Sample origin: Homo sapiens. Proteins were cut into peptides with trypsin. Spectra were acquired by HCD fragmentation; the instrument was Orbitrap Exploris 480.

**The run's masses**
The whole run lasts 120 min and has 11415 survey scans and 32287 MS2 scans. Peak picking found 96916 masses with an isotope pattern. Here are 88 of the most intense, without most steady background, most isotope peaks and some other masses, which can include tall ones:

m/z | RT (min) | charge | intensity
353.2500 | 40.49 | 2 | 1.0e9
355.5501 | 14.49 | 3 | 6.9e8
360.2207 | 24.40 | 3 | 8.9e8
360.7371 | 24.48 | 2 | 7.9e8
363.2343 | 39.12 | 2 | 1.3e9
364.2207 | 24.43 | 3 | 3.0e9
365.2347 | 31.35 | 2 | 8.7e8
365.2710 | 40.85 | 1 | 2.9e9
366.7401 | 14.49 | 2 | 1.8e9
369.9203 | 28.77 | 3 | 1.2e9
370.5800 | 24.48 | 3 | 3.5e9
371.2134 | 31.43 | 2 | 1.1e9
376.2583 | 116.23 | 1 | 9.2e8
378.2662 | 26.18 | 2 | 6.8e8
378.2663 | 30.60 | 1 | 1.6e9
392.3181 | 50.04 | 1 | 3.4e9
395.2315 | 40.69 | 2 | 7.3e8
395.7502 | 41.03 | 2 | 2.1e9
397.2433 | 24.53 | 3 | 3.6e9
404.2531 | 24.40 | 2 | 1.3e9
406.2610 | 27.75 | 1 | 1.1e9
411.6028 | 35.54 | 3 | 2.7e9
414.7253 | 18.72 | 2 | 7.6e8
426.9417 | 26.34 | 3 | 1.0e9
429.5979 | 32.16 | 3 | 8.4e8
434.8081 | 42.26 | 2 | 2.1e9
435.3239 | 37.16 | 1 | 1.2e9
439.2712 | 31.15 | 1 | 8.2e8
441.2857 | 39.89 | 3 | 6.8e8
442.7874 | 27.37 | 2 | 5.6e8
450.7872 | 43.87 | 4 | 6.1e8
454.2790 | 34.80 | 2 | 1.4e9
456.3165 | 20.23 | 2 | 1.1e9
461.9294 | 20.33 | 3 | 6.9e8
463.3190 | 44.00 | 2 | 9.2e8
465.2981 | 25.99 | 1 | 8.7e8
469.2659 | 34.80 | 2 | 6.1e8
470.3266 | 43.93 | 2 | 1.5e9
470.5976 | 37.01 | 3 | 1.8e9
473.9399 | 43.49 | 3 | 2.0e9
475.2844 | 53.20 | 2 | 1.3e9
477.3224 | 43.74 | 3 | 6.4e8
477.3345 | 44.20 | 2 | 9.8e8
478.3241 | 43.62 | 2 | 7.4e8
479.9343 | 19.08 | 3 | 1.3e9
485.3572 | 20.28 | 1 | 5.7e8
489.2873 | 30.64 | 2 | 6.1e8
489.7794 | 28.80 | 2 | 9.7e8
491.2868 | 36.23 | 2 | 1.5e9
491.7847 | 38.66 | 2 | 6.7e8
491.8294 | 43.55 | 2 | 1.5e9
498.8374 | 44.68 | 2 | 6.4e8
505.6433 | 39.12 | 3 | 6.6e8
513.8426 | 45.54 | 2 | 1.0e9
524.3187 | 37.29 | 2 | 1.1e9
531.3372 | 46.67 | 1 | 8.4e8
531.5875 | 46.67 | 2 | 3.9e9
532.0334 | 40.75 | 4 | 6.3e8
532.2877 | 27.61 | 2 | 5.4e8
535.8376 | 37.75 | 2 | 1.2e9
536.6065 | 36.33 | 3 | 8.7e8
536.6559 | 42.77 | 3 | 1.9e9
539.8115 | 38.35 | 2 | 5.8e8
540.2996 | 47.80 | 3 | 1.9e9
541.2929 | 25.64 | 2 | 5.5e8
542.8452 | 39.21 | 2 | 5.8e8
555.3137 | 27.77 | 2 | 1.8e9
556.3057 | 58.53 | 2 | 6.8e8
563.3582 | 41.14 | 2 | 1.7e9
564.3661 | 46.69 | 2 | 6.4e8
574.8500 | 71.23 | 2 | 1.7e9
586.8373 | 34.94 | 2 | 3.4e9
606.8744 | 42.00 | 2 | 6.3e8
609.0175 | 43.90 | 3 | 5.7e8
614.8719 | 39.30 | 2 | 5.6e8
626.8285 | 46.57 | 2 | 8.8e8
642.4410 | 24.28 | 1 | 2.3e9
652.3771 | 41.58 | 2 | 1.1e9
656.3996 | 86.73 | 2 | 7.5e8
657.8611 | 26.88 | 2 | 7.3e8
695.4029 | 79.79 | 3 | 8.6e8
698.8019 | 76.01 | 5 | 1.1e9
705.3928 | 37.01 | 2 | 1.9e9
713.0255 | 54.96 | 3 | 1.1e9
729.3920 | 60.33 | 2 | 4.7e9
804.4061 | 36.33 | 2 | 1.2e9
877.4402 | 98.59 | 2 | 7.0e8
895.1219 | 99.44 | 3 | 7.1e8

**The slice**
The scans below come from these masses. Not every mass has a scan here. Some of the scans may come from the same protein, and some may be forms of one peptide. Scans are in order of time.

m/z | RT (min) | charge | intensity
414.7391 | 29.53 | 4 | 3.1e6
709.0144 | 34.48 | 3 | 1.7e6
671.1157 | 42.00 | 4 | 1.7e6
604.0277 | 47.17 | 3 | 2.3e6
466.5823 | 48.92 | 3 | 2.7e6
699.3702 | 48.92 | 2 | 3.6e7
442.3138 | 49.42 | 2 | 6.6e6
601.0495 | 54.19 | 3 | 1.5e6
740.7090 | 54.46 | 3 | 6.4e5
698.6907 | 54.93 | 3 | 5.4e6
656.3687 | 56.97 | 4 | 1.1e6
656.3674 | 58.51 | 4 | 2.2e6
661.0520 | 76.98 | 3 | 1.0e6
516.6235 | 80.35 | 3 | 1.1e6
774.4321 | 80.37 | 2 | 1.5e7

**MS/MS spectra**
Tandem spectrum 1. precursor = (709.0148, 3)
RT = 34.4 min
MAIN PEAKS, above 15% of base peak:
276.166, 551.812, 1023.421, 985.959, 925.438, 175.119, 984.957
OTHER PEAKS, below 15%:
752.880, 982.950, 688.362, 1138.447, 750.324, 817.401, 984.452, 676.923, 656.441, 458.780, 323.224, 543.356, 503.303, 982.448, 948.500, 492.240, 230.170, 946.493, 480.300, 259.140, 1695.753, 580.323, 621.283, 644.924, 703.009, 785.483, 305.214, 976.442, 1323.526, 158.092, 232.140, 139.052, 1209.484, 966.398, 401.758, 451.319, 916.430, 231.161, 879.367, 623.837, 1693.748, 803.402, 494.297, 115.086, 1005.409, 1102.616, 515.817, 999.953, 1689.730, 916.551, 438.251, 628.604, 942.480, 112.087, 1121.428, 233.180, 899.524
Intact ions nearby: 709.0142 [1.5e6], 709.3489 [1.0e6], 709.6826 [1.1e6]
First choice: (tmtpro)-RVIENADGSEEETDTR
Estimated confidence: 99%
Source protein: Myosin-11 (MYH11, P35749)
Fragment assignments: 175.119 y1 +R, 276.166 y2 +T, 492.240 y4 +TD, 621.283 y5 +E, 750.324 y6 +E, 879.367 y7 +E, 966.398 y8 +S, 1023.421 y9 +G, 1138.447 y10 +D, 1209.484 y11 +A, 1323.526 y12 +N, 231.161 b1++ +(tmtpro)-R, 401.758 b4++ +VIE, 916.551 b5 +N, 458.780 b5++, 494.297 b6++ +A, 1102.616 b7 +D, 551.812 b7++, 580.323 b8++ +G, 623.837 b9++ +S, 688.362 b10++ +E, 752.880 b11++ +E, 817.401 b12++ +E, 925.438 b14++ +TD, 158.092 y1-NH3, 259.140 y2-NH3, 1005.409 y9-H2O, 1121.428 y10-NH3, 543.356 b2-NH3, 656.441 b3-NH3, 785.483 b4-NH3, 899.524 b5-NH3, 916.430 b14-H2O++, 703.009 prec-H2O+++, 112.087 imm(R-NH3), 305.214 tag ion

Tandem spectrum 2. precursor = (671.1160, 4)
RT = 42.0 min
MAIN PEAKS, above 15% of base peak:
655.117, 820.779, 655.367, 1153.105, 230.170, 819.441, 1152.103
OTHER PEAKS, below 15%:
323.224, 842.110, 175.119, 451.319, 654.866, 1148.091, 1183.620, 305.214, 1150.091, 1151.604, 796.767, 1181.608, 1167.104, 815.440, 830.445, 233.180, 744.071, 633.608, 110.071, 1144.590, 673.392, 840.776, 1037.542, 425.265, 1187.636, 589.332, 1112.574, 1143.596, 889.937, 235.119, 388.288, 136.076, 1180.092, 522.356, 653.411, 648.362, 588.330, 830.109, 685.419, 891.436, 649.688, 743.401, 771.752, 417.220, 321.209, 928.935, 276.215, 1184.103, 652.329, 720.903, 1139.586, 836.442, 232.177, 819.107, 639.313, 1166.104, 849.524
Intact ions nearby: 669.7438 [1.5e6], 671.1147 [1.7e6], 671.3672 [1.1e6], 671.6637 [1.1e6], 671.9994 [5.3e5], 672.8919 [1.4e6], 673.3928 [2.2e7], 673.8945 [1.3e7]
First choice: (tmtpro)-M(ox)AEQYK(tmtpro)EQAEK(tmtpro)GNAR
Estimated confidence: 90%
Source protein: Myosin-11 (MYH11, P35749)
Fragment assignments: 175.119 y1 +R, 417.220 y4 +GNA, 849.524 y5 +K(tmtpro), 425.265 y5++, 589.332 y8++ +QAE, 744.071 y14+++, 652.329 b3 +(tmtpro)-M(ox)AE, 836.442 b14+++, 588.330 b3-CH4SO, 655.117 prec-CH4SO++++, 136.076 imm(Y), 305.214 tag ion, 655.367 prec-CH4SO++++ iso1

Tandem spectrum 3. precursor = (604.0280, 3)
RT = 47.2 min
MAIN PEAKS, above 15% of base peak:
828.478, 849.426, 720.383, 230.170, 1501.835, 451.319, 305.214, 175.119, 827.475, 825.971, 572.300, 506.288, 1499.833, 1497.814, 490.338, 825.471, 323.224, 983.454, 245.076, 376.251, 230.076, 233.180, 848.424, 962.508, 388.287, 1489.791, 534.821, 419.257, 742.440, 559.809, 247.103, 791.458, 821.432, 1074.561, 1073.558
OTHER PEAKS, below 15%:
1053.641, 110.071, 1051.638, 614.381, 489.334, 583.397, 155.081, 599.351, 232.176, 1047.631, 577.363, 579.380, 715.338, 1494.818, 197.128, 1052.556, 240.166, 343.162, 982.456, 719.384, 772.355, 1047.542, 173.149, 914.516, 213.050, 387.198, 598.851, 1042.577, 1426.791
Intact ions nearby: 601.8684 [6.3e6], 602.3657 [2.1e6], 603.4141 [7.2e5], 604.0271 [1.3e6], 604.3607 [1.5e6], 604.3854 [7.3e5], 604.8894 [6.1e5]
First choice: (tmtpro)-K(tmtpro)MAEQYK(tmtpro)
Estimated confidence: 90%
Source protein: Myosin-11 (MYH11, P35749)
Fragment assignments: 451.319 y1 +K(tmtpro), 614.381 y2 +Y, 742.440 y3 +Q, 1073.558 y6 +MAE, 534.821 b4++, 598.851 b5++ +Q, 305.214 tag ion, 599.351 b5++ iso1, 1074.561 y6 iso1

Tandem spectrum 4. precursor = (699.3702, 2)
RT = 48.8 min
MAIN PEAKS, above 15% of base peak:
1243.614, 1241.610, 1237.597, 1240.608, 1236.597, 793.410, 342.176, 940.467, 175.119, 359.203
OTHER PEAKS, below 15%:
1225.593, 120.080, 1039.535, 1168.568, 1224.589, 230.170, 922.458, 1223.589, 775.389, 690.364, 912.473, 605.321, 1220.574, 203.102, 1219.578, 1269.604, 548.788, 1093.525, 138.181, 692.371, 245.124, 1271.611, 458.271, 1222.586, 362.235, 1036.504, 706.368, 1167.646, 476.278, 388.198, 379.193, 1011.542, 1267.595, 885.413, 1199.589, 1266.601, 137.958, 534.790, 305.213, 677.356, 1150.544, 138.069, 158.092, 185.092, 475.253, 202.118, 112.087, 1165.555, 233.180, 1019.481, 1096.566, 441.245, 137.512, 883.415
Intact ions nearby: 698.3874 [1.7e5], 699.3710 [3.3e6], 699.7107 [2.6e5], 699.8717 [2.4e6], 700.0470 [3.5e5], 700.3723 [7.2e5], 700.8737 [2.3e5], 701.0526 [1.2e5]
First choice: (tmtpro)-GNETSFVPSR
Estimated confidence: 99%
Source protein: Myosin-11 (MYH11, P35749)
Fragment assignments: 175.119 y1 +R, 359.203 y3 +PS, 458.271 y4 +V, 692.371 y6 +SF, 922.458 y8 +ET, 1036.504 y9 +N, 362.235 b1 +(tmtpro)-G, 476.278 b2 +N, 605.321 b3 +E, 706.368 b4 +T, 940.467 b6 +SF, 1039.535 b7 +V, 158.092 y1-NH3, 245.124 y2-NH3, 342.176 y3-NH3, 441.245 y4-NH3, 1019.481 y9-NH3, 775.389 b5-H2O, 912.473 a6, 1011.542 a7, 690.364 prec-H2O++, 112.087 imm(R-NH3), 120.080 imm(F), 305.213 tag ion

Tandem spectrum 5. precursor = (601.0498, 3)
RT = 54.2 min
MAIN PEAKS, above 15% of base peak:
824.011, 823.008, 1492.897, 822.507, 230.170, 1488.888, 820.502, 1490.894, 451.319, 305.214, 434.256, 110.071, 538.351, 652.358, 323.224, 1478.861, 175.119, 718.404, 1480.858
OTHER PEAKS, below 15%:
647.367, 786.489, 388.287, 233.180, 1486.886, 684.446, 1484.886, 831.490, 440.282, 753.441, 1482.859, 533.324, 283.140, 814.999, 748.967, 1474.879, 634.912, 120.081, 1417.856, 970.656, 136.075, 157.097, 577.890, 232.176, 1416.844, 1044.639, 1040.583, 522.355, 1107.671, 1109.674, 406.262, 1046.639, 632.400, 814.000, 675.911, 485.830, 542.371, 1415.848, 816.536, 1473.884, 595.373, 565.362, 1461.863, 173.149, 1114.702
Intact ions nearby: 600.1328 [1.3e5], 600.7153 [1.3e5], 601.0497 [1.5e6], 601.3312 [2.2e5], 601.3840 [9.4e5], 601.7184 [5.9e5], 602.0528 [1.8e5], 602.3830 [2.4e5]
First choice: (tmtpro)-EVNALK(tmtpro)SK(tmtpro)
Estimated confidence: 99%
Source protein: Myosin-11 (MYH11, P35749)
Fragment assignments: 451.319 y1 +K(tmtpro), 538.351 y2 +S, 970.656 y3 +K(tmtpro), 485.830 y3++, 542.371 y4++ +L, 577.890 y5++ +A, 634.912 y6++ +N, 684.446 y7++ +V, 434.256 b1 +(tmtpro)-E, 533.324 b2 +V, 647.367 b3 +N, 718.404 b4 +A, 831.490 b5 +L, 632.400 b6++ +K(tmtpro), 675.911 b7++ +S, 406.262 a1, 595.373 prec-NH3+++, 305.214 tag ion

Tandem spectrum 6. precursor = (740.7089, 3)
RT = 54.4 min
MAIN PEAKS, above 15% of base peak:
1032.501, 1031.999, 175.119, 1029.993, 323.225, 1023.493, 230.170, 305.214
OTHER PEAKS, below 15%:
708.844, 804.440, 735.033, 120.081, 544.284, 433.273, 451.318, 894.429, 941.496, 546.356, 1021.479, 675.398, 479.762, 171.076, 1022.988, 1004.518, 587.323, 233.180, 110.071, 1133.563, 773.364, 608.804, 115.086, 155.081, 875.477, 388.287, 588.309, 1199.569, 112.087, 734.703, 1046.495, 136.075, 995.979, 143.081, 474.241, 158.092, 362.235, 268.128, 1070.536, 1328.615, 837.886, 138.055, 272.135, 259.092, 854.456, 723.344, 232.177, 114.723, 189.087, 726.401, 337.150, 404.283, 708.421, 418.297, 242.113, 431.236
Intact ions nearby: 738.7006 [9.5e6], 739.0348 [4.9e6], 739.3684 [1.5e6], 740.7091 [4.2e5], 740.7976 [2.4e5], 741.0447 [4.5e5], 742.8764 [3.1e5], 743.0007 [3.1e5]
First choice: (tmtpro)-QLEEAEEESQRINANR
Estimated confidence: 99%
Source protein: Myosin-11 (MYH11, P35749)
Fragment assignments: 175.119 y1 +R, 474.241 y4 +NAN, 587.323 y5 +I, 479.762 y8++ +SQR, 544.284 y9++ +E, 608.804 y10++ +E, 708.844 y12++ +AE, 773.364 y13++ +E, 837.886 y14++ +E, 894.429 y15++ +L, 433.273 b1 +(tmtpro)-Q, 546.356 b2 +L, 675.398 b3 +E, 804.440 b4 +E, 875.477 b5 +A, 1004.518 b6 +E, 1133.563 b7 +E, 158.092 y1-NH3, 272.135 y2-NH3, 726.401 y6-NH3, 854.456 y7-NH3, 941.496 y8-NH3, 1070.536 y9-NH3, 1199.569 y10-NH3, 1328.615 y11-NH3, 734.703 prec-H2O+++, 735.033 prec-NH3+++, 112.087 imm(R-NH3), 305.214 tag ion

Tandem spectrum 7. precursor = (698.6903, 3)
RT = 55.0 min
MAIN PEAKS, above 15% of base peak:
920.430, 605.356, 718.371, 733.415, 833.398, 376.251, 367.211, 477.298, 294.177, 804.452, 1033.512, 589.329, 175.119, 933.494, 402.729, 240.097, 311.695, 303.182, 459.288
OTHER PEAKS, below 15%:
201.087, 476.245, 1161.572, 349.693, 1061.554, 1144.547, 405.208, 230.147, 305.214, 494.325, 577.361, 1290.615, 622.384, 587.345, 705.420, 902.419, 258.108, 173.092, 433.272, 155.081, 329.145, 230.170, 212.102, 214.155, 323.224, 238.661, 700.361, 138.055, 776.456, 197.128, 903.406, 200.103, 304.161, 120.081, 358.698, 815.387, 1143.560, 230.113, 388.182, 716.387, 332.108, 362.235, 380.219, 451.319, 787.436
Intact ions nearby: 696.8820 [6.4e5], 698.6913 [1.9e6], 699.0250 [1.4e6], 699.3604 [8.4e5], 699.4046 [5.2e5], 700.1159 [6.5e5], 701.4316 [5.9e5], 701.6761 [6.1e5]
First choice: (tmtpro)-ATQQAEQLSN(deam)ELATER
Estimated confidence: 99%
Source protein: Myosin-11 (MYH11, P35749)
Fragment assignments: 175.119 y1 +R, 304.161 y2 +E, 405.208 y3 +T, 476.245 y4 +A, 589.329 y5 +L, 718.371 y6 +E, 833.398 y7 +N(deam), 920.430 y8 +S, 1033.512 y9 +L, 1161.572 y10 +Q, 1290.615 y11 +E, 376.251 b1 +(tmtpro)-A, 477.298 b2 +T, 605.356 b3 +Q, 733.415 b4 +Q, 804.452 b5 +A, 933.494 b6 +E, 1061.554 b7 +Q, 388.182 y3-NH3, 230.113 y4-NH3++, 700.361 y6-H2O, 815.387 y7-H2O, 902.419 y8-H2O, 903.406 y8-NH3, 1143.560 y10-H2O, 1144.547 y10-NH3, 459.288 b2-H2O, 587.345 b3-H2O, 716.387 b4-NH3, 577.361 a3, 705.420 a4, 776.456 a5, 155.081 internal-AT-H2O, 173.092 internal-AT, 200.103 internal-QA, 201.087 internal-AE, 240.097 internal-EQ-H2O, 258.108 internal-EQ, 329.145 internal-QAE, 332.108 internal-SN(deam)E, 305.214 tag ion

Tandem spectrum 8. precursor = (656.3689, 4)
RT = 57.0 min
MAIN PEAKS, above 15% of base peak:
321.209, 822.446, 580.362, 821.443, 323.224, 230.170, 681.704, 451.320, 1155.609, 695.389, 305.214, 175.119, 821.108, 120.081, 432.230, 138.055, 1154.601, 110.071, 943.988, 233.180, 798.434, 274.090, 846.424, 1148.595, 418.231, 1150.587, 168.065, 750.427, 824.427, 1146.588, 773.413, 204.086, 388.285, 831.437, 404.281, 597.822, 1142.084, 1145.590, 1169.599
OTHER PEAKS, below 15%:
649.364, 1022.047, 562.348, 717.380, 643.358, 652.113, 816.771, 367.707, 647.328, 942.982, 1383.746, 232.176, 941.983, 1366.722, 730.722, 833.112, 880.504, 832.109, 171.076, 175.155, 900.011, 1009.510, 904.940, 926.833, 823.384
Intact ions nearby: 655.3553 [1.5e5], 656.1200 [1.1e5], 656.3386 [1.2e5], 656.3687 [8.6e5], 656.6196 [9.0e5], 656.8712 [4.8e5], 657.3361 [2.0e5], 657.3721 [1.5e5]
First choice: (tmtpro)-ASRDEIFATAK(tmtpro)EN(deam)EK(tmtpro)
Estimated confidence: 99%
Source protein: Myosin-11 (MYH11, P35749)
Fragment assignments: 451.320 y1 +K(tmtpro), 580.362 y2 +E, 695.389 y3 +N(deam), 824.427 y4 +E, 750.427 y8++, 880.504 y10++ +IF, 367.707 b4++, 432.230 b5++ +E, 597.822 b8++ +IFA, 1366.722 b10 +TA, 900.011 b11++ +K(tmtpro), 643.358 b12+++ +E, 1022.047 b13++ +N(deam), 681.704 b13+++, 562.348 y2-H2O, 717.380 b4-NH3, 846.424 b5-NH3, 652.113 prec-NH3++++, 120.081 imm(F), 305.214 tag ion

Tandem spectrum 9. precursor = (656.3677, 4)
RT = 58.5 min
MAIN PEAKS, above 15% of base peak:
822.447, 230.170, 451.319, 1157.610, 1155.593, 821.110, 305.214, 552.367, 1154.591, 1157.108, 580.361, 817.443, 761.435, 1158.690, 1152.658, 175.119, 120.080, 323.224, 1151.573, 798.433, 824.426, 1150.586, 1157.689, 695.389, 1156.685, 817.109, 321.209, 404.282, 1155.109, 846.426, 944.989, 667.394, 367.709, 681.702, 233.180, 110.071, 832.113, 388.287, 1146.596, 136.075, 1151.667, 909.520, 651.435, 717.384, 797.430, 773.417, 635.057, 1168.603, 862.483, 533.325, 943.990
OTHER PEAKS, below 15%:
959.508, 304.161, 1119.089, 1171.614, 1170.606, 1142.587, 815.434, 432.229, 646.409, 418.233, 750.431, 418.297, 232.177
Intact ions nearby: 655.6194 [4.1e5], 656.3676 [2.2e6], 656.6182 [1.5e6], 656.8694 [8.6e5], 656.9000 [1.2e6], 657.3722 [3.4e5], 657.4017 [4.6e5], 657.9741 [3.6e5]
The same precursor as scan 8. Recurring here: scan 8's b4++, b5++, b13+++, y1, y2, y3, y4 and y8++.
First choice: (tmtpro)-ASRDEIFATAK(tmtpro)EN(deam)EK(tmtpro)
Estimated confidence: 99%
Source protein: Myosin-11 (MYH11, P35749)
Fragment assignments: 451.319 y1 +K(tmtpro), 580.361 y2 +E, 695.389 y3 +N(deam), 824.426 y4 +E, 750.431 y8++, 367.709 b4++, 432.229 b5++ +E, 681.702 b13+++, 717.384 b4-NH3, 846.426 b5-NH3, 959.508 b6-NH3, 120.080 imm(F), 305.214 tag ion

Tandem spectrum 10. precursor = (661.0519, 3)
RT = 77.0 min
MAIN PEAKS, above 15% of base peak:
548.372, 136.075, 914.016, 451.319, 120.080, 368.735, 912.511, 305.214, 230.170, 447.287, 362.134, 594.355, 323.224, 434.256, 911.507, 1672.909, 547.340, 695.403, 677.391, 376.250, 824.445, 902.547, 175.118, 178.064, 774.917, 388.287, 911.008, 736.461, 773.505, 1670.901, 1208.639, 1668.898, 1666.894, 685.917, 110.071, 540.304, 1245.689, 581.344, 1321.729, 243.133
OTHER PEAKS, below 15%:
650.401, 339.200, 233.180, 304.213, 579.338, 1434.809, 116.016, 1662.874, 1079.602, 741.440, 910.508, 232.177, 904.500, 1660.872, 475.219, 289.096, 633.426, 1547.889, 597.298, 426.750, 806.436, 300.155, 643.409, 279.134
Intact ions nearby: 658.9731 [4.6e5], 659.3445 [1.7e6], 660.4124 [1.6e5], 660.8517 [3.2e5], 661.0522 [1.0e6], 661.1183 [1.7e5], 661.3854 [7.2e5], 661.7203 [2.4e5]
First choice: (tmtpro)-EILLQ(deam)VEDERK(tmtpro)
Estimated confidence: 99%
Source protein: Myosin-11 (MYH11, P35749)
Fragment assignments: 451.319 y1 +K(tmtpro), 304.213 y2++ +R, 736.461 y3 +E, 368.735 y3++, 1079.602 y6 +VED, 540.304 y6++, 1208.639 y7 +Q(deam), 1321.729 y8 +L, 1434.809 y9 +L, 1547.889 y10 +I, 434.256 b1 +(tmtpro)-E, 547.340 b2 +I, 773.505 b4 +LL, 902.547 b5 +Q(deam), 1245.689 b8 +VED, 305.214 tag ion

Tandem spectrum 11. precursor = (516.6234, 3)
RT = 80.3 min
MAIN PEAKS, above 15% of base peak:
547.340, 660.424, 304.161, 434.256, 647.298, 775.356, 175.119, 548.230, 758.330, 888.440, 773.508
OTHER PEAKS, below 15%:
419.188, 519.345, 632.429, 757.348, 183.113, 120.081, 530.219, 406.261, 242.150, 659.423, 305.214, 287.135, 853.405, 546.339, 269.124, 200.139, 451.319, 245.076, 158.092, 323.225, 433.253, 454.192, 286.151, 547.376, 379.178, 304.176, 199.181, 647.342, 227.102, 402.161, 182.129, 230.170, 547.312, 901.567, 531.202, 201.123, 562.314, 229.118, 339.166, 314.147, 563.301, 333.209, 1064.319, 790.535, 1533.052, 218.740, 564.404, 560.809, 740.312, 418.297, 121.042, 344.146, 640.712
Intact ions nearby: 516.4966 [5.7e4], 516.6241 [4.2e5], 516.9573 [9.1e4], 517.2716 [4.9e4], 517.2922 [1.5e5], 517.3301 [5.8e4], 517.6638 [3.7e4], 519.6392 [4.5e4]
Relative to scan 10, the neutral mass is about 433.29 Da lighter. Shared peaks include that scan's b1, b2 and b4. Moved by the same mass: scan 10's y7 to 775.356 (y6 here), y8 to 888.440 (y7 here).
First choice: (tmtpro)-EILLQVEDER
Estimated confidence: 99%
Source protein: Myosin-11 (MYH11, P35749)
Fragment assignments: 175.119 y1 +R, 304.161 y2 +E, 419.188 y3 +D, 548.230 y4 +E, 647.298 y5 +V, 775.356 y6 +Q, 888.440 y7 +L, 434.256 b1 +(tmtpro)-E, 547.340 b2 +I, 660.424 b3 +L, 773.508 b4 +L, 901.567 b5 +Q, 158.092 y1-NH3, 286.151 y2-H2O, 287.135 y2-NH3, 402.161 y3-NH3, 530.219 y4-H2O, 531.202 y4-NH3, 757.348 y6-H2O, 758.330 y6-NH3, 379.178 y6-H2O++, 406.261 a1, 519.345 a2, 632.429 a3, 201.123 internal-VE-CO, 229.118 internal-VE, 242.150 internal-LQ, 245.076 internal-ED, 344.146 internal-VED, 305.214 tag ion

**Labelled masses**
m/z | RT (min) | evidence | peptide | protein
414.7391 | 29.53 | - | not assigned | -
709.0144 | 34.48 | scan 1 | (tmtpro)-RVIENADGSEEETDTR | MYH11
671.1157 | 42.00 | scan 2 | (tmtpro)-M(ox)AEQYK(tmtpro)EQAEK(tmtpro)GNAR | MYH11
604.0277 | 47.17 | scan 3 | (tmtpro)-K(tmtpro)MAEQYK(tmtpro) | MYH11
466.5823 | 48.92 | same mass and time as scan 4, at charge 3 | (tmtpro)-GNETSFVPSR | MYH11
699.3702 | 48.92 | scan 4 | (tmtpro)-GNETSFVPSR | MYH11
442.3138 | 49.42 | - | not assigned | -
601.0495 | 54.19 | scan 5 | (tmtpro)-EVNALK(tmtpro)SK(tmtpro) | MYH11
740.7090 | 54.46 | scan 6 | (tmtpro)-QLEEAEEESQRINANR | MYH11
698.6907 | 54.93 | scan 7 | (tmtpro)-ATQQAEQLSN(deam)ELATER | MYH11
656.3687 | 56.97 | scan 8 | (tmtpro)-ASRDEIFATAK(tmtpro)EN(deam)EK(tmtpro) | MYH11
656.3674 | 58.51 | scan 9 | (tmtpro)-ASRDEIFATAK(tmtpro)EN(deam)EK(tmtpro) | MYH11
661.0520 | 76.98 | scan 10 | (tmtpro)-EILLQ(deam)VEDERK(tmtpro) | MYH11
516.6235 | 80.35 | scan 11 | (tmtpro)-EILLQVEDER | MYH11
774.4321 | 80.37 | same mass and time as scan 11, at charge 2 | (tmtpro)-EILLQVEDER | MYH11

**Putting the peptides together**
- Scans 1, 2, 3, 4, 5, 6, 7, 8, 9, 10 and 11: 10 peptides of Myosin-11 (MYH11, P35749). These scans cover residues 1666-1680, 1762-1777, 1853-1878, 1885-1900, 1920-1927, 1931-1940 and 1946-1961 of its 1972 residues.